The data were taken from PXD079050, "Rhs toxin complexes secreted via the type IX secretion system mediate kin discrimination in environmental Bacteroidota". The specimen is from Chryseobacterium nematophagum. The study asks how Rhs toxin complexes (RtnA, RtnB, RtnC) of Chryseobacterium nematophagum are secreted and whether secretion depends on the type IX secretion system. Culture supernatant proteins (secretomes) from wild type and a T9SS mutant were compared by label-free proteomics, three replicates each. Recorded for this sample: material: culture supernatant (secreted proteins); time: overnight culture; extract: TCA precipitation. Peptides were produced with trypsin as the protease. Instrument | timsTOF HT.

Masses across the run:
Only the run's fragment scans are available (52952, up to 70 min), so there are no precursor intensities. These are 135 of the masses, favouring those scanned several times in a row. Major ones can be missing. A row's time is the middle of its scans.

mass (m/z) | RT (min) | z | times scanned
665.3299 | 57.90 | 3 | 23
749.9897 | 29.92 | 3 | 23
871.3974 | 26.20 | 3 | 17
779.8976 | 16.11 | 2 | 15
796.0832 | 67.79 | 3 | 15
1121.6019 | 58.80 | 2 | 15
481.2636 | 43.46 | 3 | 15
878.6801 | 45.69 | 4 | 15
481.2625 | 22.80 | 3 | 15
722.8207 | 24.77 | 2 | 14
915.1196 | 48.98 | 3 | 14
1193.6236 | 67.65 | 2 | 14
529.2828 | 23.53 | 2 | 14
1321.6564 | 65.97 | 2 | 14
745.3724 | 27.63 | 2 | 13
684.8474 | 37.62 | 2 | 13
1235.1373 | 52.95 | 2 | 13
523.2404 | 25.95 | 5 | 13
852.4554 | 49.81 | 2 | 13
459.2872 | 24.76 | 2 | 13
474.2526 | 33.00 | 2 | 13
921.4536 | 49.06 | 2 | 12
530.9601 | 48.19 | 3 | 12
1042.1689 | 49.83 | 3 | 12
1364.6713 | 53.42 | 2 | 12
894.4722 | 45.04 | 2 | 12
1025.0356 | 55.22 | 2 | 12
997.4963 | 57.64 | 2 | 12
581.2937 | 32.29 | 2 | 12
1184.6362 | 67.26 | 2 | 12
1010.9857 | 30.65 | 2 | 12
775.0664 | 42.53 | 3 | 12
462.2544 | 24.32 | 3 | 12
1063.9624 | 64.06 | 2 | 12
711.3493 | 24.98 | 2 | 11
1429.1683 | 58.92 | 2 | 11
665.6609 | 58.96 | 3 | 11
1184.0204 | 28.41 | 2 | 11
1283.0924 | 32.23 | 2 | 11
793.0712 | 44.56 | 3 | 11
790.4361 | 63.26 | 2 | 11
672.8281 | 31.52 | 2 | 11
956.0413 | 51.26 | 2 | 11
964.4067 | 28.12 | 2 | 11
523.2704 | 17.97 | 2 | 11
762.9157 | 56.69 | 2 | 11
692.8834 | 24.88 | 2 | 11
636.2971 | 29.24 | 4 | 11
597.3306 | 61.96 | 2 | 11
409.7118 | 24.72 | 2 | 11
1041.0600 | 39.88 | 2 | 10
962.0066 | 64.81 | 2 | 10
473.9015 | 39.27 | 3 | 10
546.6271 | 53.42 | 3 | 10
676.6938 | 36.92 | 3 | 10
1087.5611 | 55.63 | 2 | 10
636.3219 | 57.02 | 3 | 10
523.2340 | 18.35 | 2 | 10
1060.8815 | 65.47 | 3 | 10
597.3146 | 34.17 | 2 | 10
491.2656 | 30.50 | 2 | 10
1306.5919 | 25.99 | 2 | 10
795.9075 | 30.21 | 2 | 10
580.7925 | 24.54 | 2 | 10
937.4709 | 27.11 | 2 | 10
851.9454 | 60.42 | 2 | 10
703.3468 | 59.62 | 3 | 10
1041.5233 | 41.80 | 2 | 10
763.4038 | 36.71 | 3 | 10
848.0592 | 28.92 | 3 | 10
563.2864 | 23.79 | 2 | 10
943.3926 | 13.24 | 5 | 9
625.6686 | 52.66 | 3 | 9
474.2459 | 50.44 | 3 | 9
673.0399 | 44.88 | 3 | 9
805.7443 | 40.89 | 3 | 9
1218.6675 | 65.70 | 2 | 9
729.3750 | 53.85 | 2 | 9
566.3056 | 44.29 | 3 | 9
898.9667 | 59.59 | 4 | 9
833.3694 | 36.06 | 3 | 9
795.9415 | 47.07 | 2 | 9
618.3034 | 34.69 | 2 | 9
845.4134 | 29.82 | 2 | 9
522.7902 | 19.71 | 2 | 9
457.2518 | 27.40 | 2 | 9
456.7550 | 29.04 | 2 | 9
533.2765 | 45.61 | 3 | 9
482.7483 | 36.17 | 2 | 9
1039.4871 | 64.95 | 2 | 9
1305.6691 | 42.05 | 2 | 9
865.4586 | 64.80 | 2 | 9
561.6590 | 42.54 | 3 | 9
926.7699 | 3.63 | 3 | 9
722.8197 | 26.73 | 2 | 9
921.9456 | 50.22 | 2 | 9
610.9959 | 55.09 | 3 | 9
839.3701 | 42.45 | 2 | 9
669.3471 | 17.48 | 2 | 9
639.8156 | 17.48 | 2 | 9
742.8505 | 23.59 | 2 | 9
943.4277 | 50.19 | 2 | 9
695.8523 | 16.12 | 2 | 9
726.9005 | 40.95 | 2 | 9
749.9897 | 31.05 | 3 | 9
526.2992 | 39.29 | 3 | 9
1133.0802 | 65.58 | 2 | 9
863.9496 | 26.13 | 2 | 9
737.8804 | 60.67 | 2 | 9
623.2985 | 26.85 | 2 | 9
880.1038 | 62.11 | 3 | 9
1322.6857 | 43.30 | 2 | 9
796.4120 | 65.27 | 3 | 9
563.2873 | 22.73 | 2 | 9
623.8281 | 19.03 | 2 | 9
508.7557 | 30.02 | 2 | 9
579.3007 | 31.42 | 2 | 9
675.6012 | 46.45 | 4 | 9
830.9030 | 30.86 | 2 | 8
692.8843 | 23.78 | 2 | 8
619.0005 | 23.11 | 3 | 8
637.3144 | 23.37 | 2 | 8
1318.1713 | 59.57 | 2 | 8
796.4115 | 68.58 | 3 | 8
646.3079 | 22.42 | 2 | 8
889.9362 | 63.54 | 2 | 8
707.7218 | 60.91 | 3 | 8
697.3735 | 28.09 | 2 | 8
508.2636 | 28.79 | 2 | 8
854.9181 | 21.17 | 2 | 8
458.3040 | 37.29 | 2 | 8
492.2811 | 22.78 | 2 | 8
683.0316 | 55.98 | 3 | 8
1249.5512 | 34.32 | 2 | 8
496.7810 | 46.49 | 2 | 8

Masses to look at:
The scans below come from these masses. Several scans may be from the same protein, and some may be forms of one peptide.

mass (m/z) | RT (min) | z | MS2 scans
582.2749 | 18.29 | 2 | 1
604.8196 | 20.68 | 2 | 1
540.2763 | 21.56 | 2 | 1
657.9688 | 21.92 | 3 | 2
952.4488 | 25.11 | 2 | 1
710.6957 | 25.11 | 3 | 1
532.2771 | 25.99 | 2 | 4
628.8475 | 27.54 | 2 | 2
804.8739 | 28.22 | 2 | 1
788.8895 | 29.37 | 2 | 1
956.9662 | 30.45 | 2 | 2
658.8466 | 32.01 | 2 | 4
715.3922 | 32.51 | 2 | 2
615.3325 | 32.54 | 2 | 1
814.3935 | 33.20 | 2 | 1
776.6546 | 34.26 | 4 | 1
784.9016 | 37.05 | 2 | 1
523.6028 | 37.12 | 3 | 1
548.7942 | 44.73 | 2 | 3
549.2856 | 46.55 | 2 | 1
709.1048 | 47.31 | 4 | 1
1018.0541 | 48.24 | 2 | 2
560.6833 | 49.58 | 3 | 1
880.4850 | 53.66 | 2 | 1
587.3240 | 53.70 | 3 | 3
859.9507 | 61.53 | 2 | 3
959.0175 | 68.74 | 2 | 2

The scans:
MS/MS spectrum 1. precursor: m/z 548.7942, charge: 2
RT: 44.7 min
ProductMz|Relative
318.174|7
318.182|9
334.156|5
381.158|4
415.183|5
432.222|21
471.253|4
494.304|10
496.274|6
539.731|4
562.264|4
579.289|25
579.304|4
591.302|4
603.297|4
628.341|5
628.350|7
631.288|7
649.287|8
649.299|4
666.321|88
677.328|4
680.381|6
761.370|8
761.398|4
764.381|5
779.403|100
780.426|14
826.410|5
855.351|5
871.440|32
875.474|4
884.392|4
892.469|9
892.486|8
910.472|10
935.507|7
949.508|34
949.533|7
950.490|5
Ranking: {"FGILSFNGNK": "very high"}
Annotation: 318.17 = y3 | 432.22 = y4 | 579.29 = y5 | 666.32 = y6 | 892.49 = y8 | 949.51 = y9 | 318.18 = b3 | 779.40 = b7 | 950.49 = b9 | 562.26 = y5-NH3 | 649.30 = y6-NH3 | 875.47 = y8-NH3 | 761.40 = b7-H2O

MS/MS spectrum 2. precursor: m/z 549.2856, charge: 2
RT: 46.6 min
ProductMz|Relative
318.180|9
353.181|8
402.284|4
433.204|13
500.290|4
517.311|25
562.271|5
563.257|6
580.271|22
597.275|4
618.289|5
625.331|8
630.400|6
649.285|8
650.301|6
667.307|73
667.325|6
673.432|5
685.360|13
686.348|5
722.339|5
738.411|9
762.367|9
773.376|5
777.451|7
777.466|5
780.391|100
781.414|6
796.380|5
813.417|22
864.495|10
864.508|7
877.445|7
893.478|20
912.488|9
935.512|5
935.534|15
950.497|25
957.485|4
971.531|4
Against scan 1, this peptide measures about 0.98 Da heavier. The peaks in common include scan 1's b3. Moved by the same mass: scan 1's b7 to 780.39, y4 to 433.20, y5 to 580.27, y6 to 667.31, y8 to 893.48.
Ranking: {"FGILSFN(deam)GNK": "moderate", "FGILSFNGN(deam)K": "very low"}
The site of the modification is ambiguous.
Annotation (best match): 433.20 = y4 | 580.27 = y5 | 667.31 = y6 | 893.48 = y8 | 950.50 = y9 | 318.18 = b3 | 780.39 = b7 | 563.26 = y5-NH3 | 649.29 = y6-H2O | 762.37 = y7-H2O | 500.29 = b5-H2O

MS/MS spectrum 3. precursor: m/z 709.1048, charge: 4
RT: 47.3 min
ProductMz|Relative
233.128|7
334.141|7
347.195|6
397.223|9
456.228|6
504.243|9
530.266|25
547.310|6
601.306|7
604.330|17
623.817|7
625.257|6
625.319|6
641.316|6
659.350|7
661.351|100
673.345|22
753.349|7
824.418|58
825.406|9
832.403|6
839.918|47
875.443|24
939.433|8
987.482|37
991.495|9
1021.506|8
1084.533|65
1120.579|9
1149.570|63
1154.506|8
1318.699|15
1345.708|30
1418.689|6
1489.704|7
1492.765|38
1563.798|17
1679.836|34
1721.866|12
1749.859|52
Ranking: {"PLWKPMHMQPVFADAPYYGGTVAEK": "very high"}
Annotation: 347.20 = y3 | 547.31 = y5 | 604.33 = y6 | 661.35 = y7 | 824.42 = y8 | 987.48 = y9 | 1084.53 = y10 | 397.22 = b3 | 1021.51 = b8 | 1149.57 = b9 | 623.82 = b10^2 | 1345.71 = b11 | 673.35 = b11^2 | 1492.77 = b12 | 1563.80 = b13 | 839.92 = b14^2 | 1749.86 = b15 | 875.44 = b15^2 | 1721.87 = a15 | 334.14 = int(FAD) | 456.23 = int(MQPV) | 530.27 = int(PVFAD) | 625.26 = int(PMHMQ)

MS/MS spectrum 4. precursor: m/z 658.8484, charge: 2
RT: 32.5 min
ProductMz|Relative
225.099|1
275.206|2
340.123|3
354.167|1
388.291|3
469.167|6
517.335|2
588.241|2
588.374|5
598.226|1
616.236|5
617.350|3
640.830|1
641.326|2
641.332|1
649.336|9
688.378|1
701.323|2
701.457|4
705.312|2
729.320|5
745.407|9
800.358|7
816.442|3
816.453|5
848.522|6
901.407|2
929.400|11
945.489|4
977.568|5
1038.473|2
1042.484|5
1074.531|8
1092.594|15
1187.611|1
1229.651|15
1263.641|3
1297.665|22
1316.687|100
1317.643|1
Ranking: {"SHDEFLAELKK": "very high"}
Annotation: 275.21 = y2 | 388.29 = y3 | 517.34 = y4 | 588.37 = y5 | 701.46 = y6 | 848.52 = y7 | 977.57 = y8 | 1092.59 = y9 | 1229.65 = y10 | 225.10 = b2 | 340.12 = b3 | 469.17 = b4 | 616.24 = b5 | 729.32 = b6 | 800.36 = b7 | 929.40 = b8 | 1042.48 = b9 | 598.23 = b5-H2O | 588.24 = a5 | 701.32 = a6 | 901.41 = a8 | 1316.69 = parent

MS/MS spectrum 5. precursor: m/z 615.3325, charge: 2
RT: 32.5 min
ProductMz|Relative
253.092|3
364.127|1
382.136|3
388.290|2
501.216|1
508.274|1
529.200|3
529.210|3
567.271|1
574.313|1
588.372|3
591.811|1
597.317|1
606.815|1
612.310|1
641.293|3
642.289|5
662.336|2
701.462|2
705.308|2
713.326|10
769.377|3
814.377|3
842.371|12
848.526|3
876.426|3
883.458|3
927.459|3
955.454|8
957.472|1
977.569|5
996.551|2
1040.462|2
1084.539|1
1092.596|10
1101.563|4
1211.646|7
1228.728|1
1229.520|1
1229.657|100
Relative to scan 4, this peptide measures about 87.03 Da lighter. Shared peaks include scan 4's y3, y5, y6, y7, y8 and y9. Moved by the same mass: scan 4's b3 to 253.09 (b2 here), b4 to 382.14 (b3 here), b5 to 529.20 (b4 here), b6 to 642.29 (b5 here), b7 to 713.33 (b6 here).
Ranking: {"HDEFLAELKK": "very high"}
Annotation: 388.29 = y3 | 588.37 = y5 | 701.46 = y6 | 848.53 = y7 | 977.57 = y8 | 1092.60 = y9 | 253.09 = b2 | 382.14 = b3 | 529.20 = b4 | 642.29 = b5 | 713.33 = b6 | 842.37 = b7 | 955.45 = b8 | 364.13 = b3-H2O | 814.38 = a7 | 927.46 = a8 | 606.82 = parent-NH3^2 | 1229.66 = parent

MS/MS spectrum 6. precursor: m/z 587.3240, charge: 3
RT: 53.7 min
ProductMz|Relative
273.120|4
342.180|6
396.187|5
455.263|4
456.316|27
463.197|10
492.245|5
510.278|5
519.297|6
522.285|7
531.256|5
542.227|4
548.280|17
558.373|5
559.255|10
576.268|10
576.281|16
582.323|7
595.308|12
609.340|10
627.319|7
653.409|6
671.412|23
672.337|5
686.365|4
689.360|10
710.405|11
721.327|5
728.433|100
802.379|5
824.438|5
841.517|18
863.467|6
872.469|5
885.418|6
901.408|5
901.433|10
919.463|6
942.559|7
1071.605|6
Ranking: {"YANNILETIGNTPLVK": "very high"}
Annotation: 456.32 = y4 | 671.41 = y6 | 728.43 = y7 | 841.52 = y8 | 942.56 = y9 | 1071.61 = y10 | 463.20 = b4 | 576.28 = b5 | 689.36 = b6 | 919.46 = b8 | 653.41 = y6-H2O | 559.26 = b5-NH3 | 672.34 = b6-NH3 | 901.43 = b8-H2O | 273.12 = int(GNT) | 342.18 = int(NNI) | 455.26 = int(NNIL)

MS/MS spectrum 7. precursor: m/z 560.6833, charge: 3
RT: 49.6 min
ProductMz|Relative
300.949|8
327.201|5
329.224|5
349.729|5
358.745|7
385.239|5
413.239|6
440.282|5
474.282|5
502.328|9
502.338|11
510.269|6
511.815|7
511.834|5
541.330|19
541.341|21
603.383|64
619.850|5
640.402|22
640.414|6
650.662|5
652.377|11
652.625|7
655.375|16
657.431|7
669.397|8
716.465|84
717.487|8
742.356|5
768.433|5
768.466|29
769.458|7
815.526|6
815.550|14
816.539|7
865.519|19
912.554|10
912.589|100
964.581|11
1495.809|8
Ranking: {"VKEIAVQPVITTILR": "very high"}
Annotation: 502.34 = y4 | 603.38 = y5 | 716.47 = y6 | 815.53 = y7 | 912.59 = y8 | 541.33 = b5 | 640.40 = b6 | 768.47 = b7 | 865.52 = b8 | 964.58 = b9 | 349.73 = y6-H2O^2 | 511.82 = y9-H2O^2 | 474.28 = b9-NH3^2 | 329.22 = a3 | 413.24 = int(EIAV)

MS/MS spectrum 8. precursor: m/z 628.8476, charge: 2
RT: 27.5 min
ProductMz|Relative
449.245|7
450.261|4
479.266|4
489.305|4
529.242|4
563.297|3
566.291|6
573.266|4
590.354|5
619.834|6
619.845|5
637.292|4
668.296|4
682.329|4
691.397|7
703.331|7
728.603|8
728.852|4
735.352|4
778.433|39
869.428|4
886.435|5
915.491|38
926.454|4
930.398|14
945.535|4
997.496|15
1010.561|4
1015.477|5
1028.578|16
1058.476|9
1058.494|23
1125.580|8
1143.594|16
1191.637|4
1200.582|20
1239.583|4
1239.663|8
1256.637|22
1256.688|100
Ranking: {"LDIHSTTTGAIK": "very high"}
Annotation: 489.31 = y5 | 590.35 = y6 | 691.40 = y7 | 778.43 = y8 | 915.49 = y9 | 1028.58 = y10 | 1143.59 = y11 | 479.27 = b4 | 566.29 = b5 | 869.43 = b8 | 926.45 = b9 | 997.50 = b10 | 449.25 = y9-H2O^2 | 1010.56 = y10-H2O | 1125.58 = y11-H2O | 563.30 = y11-H2O^2 | 619.85 = parent-H2O^2 | 1256.69 = parent

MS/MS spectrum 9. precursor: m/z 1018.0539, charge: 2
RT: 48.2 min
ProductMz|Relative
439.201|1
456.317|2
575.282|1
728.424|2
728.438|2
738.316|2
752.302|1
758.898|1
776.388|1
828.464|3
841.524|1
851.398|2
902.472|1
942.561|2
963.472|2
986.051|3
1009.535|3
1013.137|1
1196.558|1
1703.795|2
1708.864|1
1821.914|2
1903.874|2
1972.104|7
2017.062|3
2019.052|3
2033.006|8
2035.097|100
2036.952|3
Against scan 6, the neutral mass is about 275.14 Da heavier. Shared peaks include that scan's y4, y7, y8 and y9.
Ranking: {"M(ox)KYANNILETIGNTPLVK": "high"}
Annotation: 456.32 = y4 | 728.42 = y7 | 841.52 = y8 | 942.56 = y9 | 439.20 = b3 | 738.32 = b6 | 851.40 = b7 | 986.05 = parent-CH4SO^2 | 1009.54 = parent-NH3^2 | 2035.10 = parent

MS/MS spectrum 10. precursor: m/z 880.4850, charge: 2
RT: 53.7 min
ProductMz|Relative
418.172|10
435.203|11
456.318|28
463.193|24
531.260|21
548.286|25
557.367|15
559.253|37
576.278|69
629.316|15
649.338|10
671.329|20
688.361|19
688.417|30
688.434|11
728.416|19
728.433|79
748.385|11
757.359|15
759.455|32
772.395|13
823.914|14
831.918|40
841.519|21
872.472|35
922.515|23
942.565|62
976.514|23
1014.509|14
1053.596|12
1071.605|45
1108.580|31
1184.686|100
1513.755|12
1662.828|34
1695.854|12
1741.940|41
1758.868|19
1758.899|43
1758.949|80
Same neutral mass as scan 6, in a different charge state and at about the same time. The peaks in common include that scan's b4, b5, y4, y7, y8, y9 and y10.
Ranking: {"YANNILETIGNTPLVK": "very high"}
Annotation: 456.32 = y4 | 557.37 = y5 | 728.43 = y7 | 841.52 = y8 | 942.57 = y9 | 1071.61 = y10 | 1184.69 = y11 | 463.19 = b4 | 576.28 = b5 | 1053.60 = y10-H2O | 559.25 = b5-NH3 | 1014.51 = b9-H2O | 548.29 = a5

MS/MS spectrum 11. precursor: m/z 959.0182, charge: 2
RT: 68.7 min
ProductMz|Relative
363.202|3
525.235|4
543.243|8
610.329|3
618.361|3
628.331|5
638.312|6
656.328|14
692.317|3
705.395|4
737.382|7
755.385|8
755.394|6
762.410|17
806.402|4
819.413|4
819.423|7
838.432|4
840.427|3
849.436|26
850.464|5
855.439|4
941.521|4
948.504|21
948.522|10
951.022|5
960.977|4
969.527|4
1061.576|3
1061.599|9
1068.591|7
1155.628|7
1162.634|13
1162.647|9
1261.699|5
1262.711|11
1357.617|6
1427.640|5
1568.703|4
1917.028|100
Ranking: {"EGLGGEIVTLVSGSAALSTR": "very high"}
Annotation: 363.20 = y3 | 618.36 = y6 | 705.40 = y7 | 762.41 = y8 | 849.44 = y9 | 948.50 = y10 | 1061.60 = y11 | 1162.65 = y12 | 1261.70 = y13 | 543.24 = b6 | 656.33 = b7 | 755.39 = b8 | 969.53 = b10 | 1068.59 = b11 | 1155.63 = b12 | 525.24 = b6-H2O | 638.31 = b7-H2O | 737.38 = b8-H2O | 838.43 = b9-H2O | 628.33 = a7 | 1917.03 = parent

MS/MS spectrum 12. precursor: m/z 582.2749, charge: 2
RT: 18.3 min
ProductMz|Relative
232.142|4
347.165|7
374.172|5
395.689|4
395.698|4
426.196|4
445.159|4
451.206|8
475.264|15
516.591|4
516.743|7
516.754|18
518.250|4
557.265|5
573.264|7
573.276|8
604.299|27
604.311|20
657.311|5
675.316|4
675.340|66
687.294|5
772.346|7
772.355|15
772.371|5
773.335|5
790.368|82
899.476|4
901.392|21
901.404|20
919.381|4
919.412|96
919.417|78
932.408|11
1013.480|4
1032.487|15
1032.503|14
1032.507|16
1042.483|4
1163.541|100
Ranking: {"MIEDAEKDGR": "very high"}
Annotation: 232.14 = y2 | 347.17 = y3 | 475.26 = y4 | 604.30 = y5 | 675.34 = y6 | 790.37 = y7 | 395.69 = y7^2 | 919.41 = y8 | 1032.50 = y9 | 516.75 = y9^2 | 374.17 = b3 | 932.41 = b8 | 772.36 = y7-H2O | 773.34 = y7-NH3 | 901.40 = y8-H2O | 451.21 = y8-H2O^2 | 573.26 = parent-H2O^2 | 1163.54 = parent | 445.16 = int(EDAE)

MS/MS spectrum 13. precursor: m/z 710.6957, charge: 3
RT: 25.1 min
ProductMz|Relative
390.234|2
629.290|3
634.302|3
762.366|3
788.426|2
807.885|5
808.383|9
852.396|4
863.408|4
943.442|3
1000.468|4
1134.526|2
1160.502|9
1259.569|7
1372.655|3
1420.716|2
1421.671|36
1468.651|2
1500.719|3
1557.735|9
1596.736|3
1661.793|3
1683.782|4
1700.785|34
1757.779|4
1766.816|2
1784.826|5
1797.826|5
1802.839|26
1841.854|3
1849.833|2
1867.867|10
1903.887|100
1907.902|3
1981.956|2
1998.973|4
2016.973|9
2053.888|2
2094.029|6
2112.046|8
Ranking: {"IITTSGGGALVC(cam)HTQEDKDK": "very high"}
Annotation: 390.23 = y3 | 634.30 = y5 | 762.37 = y6 | 863.41 = y7 | 1000.47 = y8 | 1160.50 = y9 | 1259.57 = y10 | 1372.66 = y11 | 1500.72 = y13 | 1557.74 = y14 | 807.89 = y15^2 | 1802.84 = y17 | 1903.89 = y18 | 2016.97 = y19 | 1596.74 = y15-H2O | 1683.78 = y16-H2O | 1784.83 = y17-H2O | 943.44 = y18-H2O^2 | 1998.97 = y19-H2O | 808.38 = y15^2+i

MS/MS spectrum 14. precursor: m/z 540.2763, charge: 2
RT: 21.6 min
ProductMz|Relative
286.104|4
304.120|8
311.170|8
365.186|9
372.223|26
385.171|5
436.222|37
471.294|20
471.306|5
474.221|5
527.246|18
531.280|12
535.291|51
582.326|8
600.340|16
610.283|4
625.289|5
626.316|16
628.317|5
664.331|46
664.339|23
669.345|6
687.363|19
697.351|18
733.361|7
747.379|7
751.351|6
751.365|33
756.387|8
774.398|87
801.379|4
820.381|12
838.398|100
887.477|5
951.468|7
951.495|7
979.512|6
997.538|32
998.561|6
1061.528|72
Ranking: {"QISSEVAM(ox)AK": "very high"}
Annotation: 365.19 = y3 | 436.22 = y4 | 535.29 = y5 | 664.33 = y6 | 751.37 = y7 | 838.40 = y8 | 372.22 = y4-CH4SO | 471.29 = y5-CH4SO | 600.34 = y6-CH4SO | 687.36 = y7-CH4SO | 733.36 = y7-H2O | 774.40 = y8-CH4SO | 820.38 = y8-H2O | 311.17 = b3-H2O | 527.25 = b5-H2O | 626.32 = b6-H2O | 697.35 = b7-H2O

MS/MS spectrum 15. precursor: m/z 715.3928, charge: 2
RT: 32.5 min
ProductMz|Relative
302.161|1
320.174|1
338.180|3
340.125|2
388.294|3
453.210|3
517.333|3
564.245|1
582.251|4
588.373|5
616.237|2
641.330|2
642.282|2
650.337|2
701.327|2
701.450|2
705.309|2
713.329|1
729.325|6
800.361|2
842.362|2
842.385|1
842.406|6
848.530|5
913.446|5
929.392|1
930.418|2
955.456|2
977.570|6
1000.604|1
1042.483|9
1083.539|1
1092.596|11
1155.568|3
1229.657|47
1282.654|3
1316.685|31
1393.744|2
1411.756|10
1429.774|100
Against scan 4, the neutral mass is about 113.09 Da heavier. Recurring here: that scan's y3, y4, y5, y6, y7, y8, y9 and y10. Moved by the same mass: that scan's b2 to 338.18 (b3 here), b3 to 453.21 (b4 here), b4 to 582.25 (b5 here), b5 to 729.33 (b6 here), b6 to 842.41 (b7 here).
Ranking: {"ISHDEFLAELKK": "very high"}
Annotation: 388.29 = y3 | 517.33 = y4 | 588.37 = y5 | 701.45 = y6 | 848.53 = y7 | 977.57 = y8 | 1092.60 = y9 | 1229.66 = y10 | 1316.69 = y11 | 338.18 = b3 | 453.21 = b4 | 582.25 = b5 | 729.33 = b6 | 842.41 = b7 | 913.45 = b8 | 1042.48 = b9 | 1155.57 = b10 | 650.34 = y11-NH3^2 | 320.17 = b3-H2O | 564.25 = b5-H2O | 701.33 = a6 | 1429.77 = parent | 340.13 = int(SHD)

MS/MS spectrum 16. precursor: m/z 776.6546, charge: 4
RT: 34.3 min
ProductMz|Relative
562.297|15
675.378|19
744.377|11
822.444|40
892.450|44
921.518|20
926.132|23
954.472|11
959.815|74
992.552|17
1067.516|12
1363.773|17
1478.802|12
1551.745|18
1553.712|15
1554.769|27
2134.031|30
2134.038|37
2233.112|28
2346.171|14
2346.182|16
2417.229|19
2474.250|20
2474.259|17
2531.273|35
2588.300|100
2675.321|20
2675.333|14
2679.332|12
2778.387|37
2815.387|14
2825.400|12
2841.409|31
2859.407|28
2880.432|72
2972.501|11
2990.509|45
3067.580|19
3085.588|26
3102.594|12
Compared with scan 13, the neutral mass is about 973.52 Da heavier. Moved by the same mass: that scan's y3 to 1363.77 (y12 here), y9 to 2134.04 (y18 here), y10 to 2233.11 (y19 here), y11 to 2346.18 (y20 here), y13 to 2474.25 (y22 here).
Ranking: {"IITTSGGGALVC(cam)HTQEDKDKAVFLSTQAR": "very high"}
Annotation: 562.30 = y5 | 675.38 = y6 | 822.44 = y7 | 921.52 = y8 | 992.55 = y9 | 1363.77 = y12 | 1478.80 = y13 | 2134.04 = y18 | 1067.52 = y18^2 | 2233.11 = y19 | 2346.18 = y20 | 2417.23 = y21 | 2474.25 = y22 | 2531.27 = y23 | 2588.30 = y24 | 2675.32 = y25 | 892.45 = y25^3 | 926.13 = y26^3 | 959.82 = y27^3 | 2990.51 = y28 | 2859.41 = y27-H2O | 2972.50 = y28-H2O | 2841.41 = b27-NH3

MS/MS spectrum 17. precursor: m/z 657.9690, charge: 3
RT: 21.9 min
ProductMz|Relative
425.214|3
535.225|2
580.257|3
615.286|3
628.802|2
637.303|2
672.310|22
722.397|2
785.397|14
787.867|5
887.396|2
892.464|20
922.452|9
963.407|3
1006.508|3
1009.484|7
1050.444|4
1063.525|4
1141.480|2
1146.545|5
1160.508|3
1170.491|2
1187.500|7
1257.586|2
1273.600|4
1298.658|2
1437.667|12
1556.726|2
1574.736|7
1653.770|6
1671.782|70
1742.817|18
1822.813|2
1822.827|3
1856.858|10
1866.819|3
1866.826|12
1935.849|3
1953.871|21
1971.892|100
Ranking: {"DNAPHYQHSHIGYNYR": "very high"}
Annotation: 615.29 = y4 | 672.31 = y5 | 785.40 = y6 | 922.45 = y7 | 1009.48 = y8 | 1146.55 = y9 | 1437.67 = y11 | 1574.74 = y12 | 787.87 = y12^2 | 1671.78 = y13 | 1742.82 = y14 | 1856.86 = y15 | 535.23 = b5 | 963.41 = b8 | 1050.44 = b9 | 1187.50 = b10 | 1257.59 = y10-NH3 | 628.80 = y10-H2O^2 | 1556.73 = y12-H2O | 1653.77 = y13-H2O | 1971.89 = parent

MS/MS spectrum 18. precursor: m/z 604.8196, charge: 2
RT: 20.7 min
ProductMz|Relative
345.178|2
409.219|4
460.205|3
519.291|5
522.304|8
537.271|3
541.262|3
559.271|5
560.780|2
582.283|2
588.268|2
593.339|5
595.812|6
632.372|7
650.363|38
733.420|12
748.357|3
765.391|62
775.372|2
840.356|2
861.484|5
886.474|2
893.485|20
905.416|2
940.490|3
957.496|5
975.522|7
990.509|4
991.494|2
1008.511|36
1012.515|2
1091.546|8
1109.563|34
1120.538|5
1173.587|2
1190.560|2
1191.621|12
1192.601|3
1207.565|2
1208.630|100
Ranking: {"VTDKDGAIYAR": "very high"}
Annotation: 409.22 = y3 | 522.30 = y4 | 593.34 = y5 | 650.36 = y6 | 765.39 = y7 | 893.49 = y8 | 1008.51 = y9 | 1109.56 = y10 | 559.27 = b5 | 748.36 = y7-NH3 | 990.51 = y9-H2O | 1091.55 = y10-H2O | 541.26 = b5-H2O | 595.81 = parent-H2O^2 | 1208.63 = parent | 345.18 = int(TDK) | 460.21 = int(TDKD)

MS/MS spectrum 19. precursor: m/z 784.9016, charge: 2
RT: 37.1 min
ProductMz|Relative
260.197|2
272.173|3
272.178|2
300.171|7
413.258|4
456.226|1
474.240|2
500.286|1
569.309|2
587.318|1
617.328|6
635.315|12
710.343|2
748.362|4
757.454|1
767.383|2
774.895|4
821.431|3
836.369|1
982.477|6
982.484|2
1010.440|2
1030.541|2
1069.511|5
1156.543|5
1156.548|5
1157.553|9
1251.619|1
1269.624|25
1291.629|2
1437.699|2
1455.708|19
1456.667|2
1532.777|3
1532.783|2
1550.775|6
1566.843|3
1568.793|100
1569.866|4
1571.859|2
Ranking: {"IWLSSPHMGGNELK": "very high"}
Annotation: 260.20 = y2 | 617.33 = y6 | 748.36 = y7 | 982.48 = y9 | 1069.51 = y10 | 1156.54 = y11 | 1269.62 = y12 | 635.32 = y12^2 | 1455.71 = y13 | 300.17 = b2 | 413.26 = b3 | 500.29 = b4 | 587.32 = b5 | 821.43 = b7 | 1251.62 = y12-H2O | 1437.70 = y13-H2O | 569.31 = b5-H2O | 272.18 = a2 | 1568.79 = parent

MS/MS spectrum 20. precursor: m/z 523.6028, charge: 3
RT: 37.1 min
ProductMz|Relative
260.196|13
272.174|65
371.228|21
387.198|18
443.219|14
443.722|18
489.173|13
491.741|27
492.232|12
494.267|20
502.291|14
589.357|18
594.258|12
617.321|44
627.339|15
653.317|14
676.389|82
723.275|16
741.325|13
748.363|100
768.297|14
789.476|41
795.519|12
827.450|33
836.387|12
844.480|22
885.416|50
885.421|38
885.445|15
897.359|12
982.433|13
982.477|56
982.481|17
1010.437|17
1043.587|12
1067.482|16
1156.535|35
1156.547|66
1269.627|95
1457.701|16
The same neutral mass as scan 19, in a different charge state and at about the same time. Shared peaks include scan 19's y2, y6, y7, y9, y11 and y12.
Ranking: {"IWLSSPHMGGNELK": "very high"}
Annotation: 260.20 = y2 | 617.32 = y6 | 748.36 = y7 | 885.42 = y8 | 443.22 = y8^2 | 982.48 = y9 | 491.74 = y9^2 | 1156.55 = y11 | 1269.63 = y12 | 371.23 = y3-H2O | 272.17 = a2 | 387.20 = int(WLS)

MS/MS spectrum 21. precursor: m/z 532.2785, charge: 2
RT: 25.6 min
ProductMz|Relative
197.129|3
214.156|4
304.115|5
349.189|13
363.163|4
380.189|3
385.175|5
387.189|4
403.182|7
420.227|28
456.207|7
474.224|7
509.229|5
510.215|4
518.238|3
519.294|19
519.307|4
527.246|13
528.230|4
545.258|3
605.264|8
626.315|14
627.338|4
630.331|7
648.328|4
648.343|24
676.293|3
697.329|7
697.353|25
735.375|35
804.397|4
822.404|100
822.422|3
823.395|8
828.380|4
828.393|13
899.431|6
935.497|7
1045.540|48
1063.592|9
Relative to scan 14, this peptide measures about 16.00 Da lighter. Shifted by that mass: scan 14's y3 to 349.19, y4 to 420.23, y5 to 519.29, y6 to 648.34, y7 to 735.38.
Ranking: {"QISSEVAMAK": "very high"}
Annotation: 349.19 = y3 | 420.23 = y4 | 519.29 = y5 | 648.34 = y6 | 735.38 = y7 | 822.40 = y8 | 935.50 = y9 | 545.26 = b5 | 630.33 = y6-H2O | 804.40 = y8-H2O | 527.25 = b5-H2O | 528.23 = b5-NH3 | 626.32 = b6-H2O | 697.35 = b7-H2O | 828.39 = b8-H2O | 899.43 = b9-H2O | 214.16 = a2 | 304.12 = int(SSE) | 387.19 = int(SEVA) | 403.18 = int(SSEV)

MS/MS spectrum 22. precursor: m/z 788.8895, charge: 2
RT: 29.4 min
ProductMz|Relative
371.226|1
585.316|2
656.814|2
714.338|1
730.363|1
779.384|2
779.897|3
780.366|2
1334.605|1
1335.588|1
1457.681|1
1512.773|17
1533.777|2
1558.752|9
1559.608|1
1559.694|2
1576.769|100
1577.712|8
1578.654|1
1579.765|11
Ranking: {"KIEGSANM(ox)YSFSVK": "low"}
Annotation: 730.36 = y6 | 1335.59 = y12 | 371.23 = b3 | 779.90 = parent-H2O^2 | 780.37 = parent-NH3^2 | 1576.77 = parent

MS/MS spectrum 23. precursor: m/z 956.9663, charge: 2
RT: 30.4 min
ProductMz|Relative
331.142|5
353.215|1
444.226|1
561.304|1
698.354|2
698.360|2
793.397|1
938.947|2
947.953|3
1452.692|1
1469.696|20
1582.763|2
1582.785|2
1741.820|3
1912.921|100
Ranking: {"GLC(cam)LPSGSNLTDHEKER": "high"}
Annotation: 561.30 = y4 | 698.36 = y5 | 1469.70 = y13 | 1582.79 = y14 | 331.14 = b3 | 444.23 = b4 | 1452.69 = y13-NH3 | 947.95 = parent-H2O^2 | 1912.92 = parent

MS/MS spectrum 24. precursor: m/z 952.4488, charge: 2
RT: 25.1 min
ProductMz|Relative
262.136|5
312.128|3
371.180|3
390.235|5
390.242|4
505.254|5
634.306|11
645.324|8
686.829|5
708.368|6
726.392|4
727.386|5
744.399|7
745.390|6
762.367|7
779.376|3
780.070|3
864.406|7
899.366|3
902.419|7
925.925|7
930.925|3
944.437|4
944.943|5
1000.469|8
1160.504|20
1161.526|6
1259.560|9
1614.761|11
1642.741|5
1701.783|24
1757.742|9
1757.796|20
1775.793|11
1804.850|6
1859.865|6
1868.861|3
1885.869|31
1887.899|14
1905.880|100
Compared with scan 13, this peptide measures about 226.18 Da lighter. Recurring here: that scan's y3, y5, y6, y8, y9 and y10.
Ranking: {"TTSGGGALVC(cam)HTQEDKDK": "very high"}
Annotation: 262.14 = y2 | 390.24 = y3 | 505.25 = y4 | 634.31 = y5 | 762.37 = y6 | 1000.47 = y8 | 1160.50 = y9 | 1259.56 = y10 | 686.83 = y11^2 | 779.38 = y14^2 | 1614.76 = y15 | 1701.78 = y16 | 645.32 = b8 | 744.40 = b9 | 1642.74 = b16 | 1757.80 = b17 | 726.39 = b9-H2O

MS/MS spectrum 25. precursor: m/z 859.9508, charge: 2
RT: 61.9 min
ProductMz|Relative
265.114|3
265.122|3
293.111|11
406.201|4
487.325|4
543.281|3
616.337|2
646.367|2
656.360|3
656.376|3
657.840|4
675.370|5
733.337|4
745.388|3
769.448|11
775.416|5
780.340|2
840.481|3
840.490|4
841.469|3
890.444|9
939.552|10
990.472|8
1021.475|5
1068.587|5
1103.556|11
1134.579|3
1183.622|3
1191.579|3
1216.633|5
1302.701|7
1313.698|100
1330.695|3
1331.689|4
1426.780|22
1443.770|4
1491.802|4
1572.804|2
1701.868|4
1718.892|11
Ranking: {"YEIPIIEDAAEALGSK": "high"}
Annotation: 675.37 = y7 | 990.47 = y10 | 1103.56 = y11 | 1216.63 = y12 | 1313.70 = y13 | 1426.78 = y14 | 293.11 = b2 | 406.20 = b3 | 616.34 = b5 | 1572.80 = b15 | 543.28 = y11-H2O^2 | 265.12 = a2 | 1718.89 = parent

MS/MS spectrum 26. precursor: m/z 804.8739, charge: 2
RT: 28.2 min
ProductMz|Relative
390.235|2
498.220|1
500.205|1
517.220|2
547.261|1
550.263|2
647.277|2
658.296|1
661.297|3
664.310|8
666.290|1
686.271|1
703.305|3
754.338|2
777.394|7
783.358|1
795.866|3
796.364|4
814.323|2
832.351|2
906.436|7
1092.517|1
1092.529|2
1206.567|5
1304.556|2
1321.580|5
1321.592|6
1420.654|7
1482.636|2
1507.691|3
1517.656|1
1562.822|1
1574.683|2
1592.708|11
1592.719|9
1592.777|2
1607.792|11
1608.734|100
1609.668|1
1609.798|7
Ranking: {"TSVDNWEINC(cam)DKK": "very high"}
Annotation: 390.24 = y3 | 550.26 = y4 | 664.31 = y5 | 777.39 = y6 | 906.44 = y7 | 1092.52 = y8 | 1206.57 = y9 | 1321.58 = y10 | 661.30 = y10^2 | 1420.65 = y11 | 1507.69 = y12 | 703.31 = b6 | 832.35 = b7 | 647.28 = y5-NH3 | 1304.56 = y10-NH3 | 500.21 = b5-NH3 | 795.87 = parent-H2O^2 | 796.36 = parent-NH3^2 | 1608.73 = parent

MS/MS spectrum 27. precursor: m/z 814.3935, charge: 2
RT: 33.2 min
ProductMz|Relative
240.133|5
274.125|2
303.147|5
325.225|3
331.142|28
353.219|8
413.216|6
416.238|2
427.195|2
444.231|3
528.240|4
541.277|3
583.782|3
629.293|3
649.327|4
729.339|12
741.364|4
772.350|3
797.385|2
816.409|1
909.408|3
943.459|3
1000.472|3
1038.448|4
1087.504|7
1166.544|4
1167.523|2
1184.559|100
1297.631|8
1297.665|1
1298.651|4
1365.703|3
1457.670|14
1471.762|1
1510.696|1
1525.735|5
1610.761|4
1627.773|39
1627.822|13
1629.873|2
Compared with scan 23, the neutral mass is about 285.15 Da lighter. Recurring here: that scan's b3 and b4. Moved by the same mass: that scan's y5 to 413.22 (y3 here), y13 to 1184.56 (y11 here), y14 to 1297.63 (y12 here).
Ranking: {"GLC(cam)LPSGSNLTDHEK": "very high"}
Annotation: 413.22 = y3 | 528.24 = y4 | 629.29 = y5 | 943.46 = y8 | 1000.47 = y9 | 1087.50 = y10 | 1184.56 = y11 | 1297.63 = y12 | 649.33 = y12^2 | 1457.67 = y13 | 729.34 = y13^2 | 331.14 = b3 | 444.23 = b4 | 541.28 = b5 | 1166.54 = y11-H2O | 1167.52 = y11-NH3 | 583.78 = y11-H2O^2 | 303.15 = a3 | 1627.77 = parent

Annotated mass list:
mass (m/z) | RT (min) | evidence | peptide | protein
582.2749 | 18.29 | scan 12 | MIEDAEKDGR | Pyridoxal-phosphate dependent enzyme (A0A3M7TI18)
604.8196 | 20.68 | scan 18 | VTDKDGAIYAR | Pyridoxal-phosphate dependent enzyme (A0A3M7TI18)
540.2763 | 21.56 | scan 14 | QISSEVAM(ox)AK | Trigger factor (A0A3M7LB21)
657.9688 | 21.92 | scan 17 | DNAPHYQHSHIGYNYR | GDP-perosamine synthase (A0A3M7TDL3)
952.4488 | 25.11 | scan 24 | TTSGGGALVC(cam)HTQEDKDK | GDP-perosamine synthase (A0A3M7TDL3)
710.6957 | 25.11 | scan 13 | IITTSGGGALVC(cam)HTQEDKDK | GDP-perosamine synthase (A0A3M7TDL3)
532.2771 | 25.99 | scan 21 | QISSEVAMAK | Trigger factor (A0A3M7LB21)
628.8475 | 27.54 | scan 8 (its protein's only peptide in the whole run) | LDIHSTTTGAIK | C1q domain-containing protein (A0A3M7LF69) (rests on one peptide)
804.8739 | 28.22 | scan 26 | TSVDNWEINC(cam)DKK | DUF3757 domain-containing protein (A0A3M7L6R9)
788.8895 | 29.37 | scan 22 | KIEGSANM(ox)YSFSVK (uncertain) | DUF3757 domain-containing protein (A0A3M7L6R9), if the peptide is right
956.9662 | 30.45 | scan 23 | GLC(cam)LPSGSNLTDHEKER | GDP-perosamine synthase (A0A3M7TDL3)
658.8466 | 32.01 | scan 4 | SHDEFLAELKK | Trigger factor (A0A3M7LB21)
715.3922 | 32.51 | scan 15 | ISHDEFLAELKK | Trigger factor (A0A3M7LB21)
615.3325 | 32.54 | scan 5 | HDEFLAELKK | Trigger factor (A0A3M7LB21)
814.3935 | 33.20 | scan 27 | GLC(cam)LPSGSNLTDHEK | GDP-perosamine synthase (A0A3M7TDL3)
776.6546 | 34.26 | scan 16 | IITTSGGGALVC(cam)HTQEDKDKAVFLSTQAR | GDP-perosamine synthase (A0A3M7TDL3)
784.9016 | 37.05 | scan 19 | IWLSSPHMGGNELK | GDP-perosamine synthase (A0A3M7TDL3)
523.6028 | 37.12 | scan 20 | IWLSSPHMGGNELK | GDP-perosamine synthase (A0A3M7TDL3)
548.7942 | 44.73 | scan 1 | FGILSFNGNK | GDP-perosamine synthase (A0A3M7TDL3)
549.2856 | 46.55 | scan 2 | FGILSFN(deam)GNK (site uncertain) | GDP-perosamine synthase (A0A3M7TDL3)
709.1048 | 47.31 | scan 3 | PLWKPMHMQPVFADAPYYGGTVAEK | GDP-perosamine synthase (A0A3M7TDL3)
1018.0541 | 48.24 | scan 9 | M(ox)KYANNILETIGNTPLVK | Pyridoxal-phosphate dependent enzyme (A0A3M7TI18)
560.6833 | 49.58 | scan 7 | VKEIAVQPVITTILR | Uracil phosphoribosyltransferase (A0A3M7LDV5)
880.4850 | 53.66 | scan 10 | YANNILETIGNTPLVK | Pyridoxal-phosphate dependent enzyme (A0A3M7TI18)
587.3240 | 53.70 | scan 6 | YANNILETIGNTPLVK | Pyridoxal-phosphate dependent enzyme (A0A3M7TI18)
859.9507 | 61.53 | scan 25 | YEIPIIEDAAEALGSK | GDP-perosamine synthase (A0A3M7TDL3)
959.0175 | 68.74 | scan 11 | EGLGGEIVTLVSGSAALSTR | Long-chain fatty acid--CoA ligase (A0A3M7TGV2)

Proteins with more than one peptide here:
- Scans 1, 2, 3, 13, 16, 17, 19, 20, 23, 24, 25 and 27: 10 peptides of GDP-perosamine synthase (D1631_06950, A0A3M7TDL3). These scans cover residues 5-18, 155-170, 182-236, 322-346 and 351-367 of its 378 residues.
- Scans 4, 5, 14, 15 and 21: 4 peptides of Trigger factor (D1631_06480, A0A3M7LB21). These scans cover residues 408-417 and 433-444 of its 444 residues.
- Scans 6, 9, 10, 12 and 18: 4 peptides of Pyridoxal-phosphate dependent enzyme (D1631_07835, A0A3M7TI18). These scans cover residues 1-18, 52-61 and 255-265 of its 327 residues.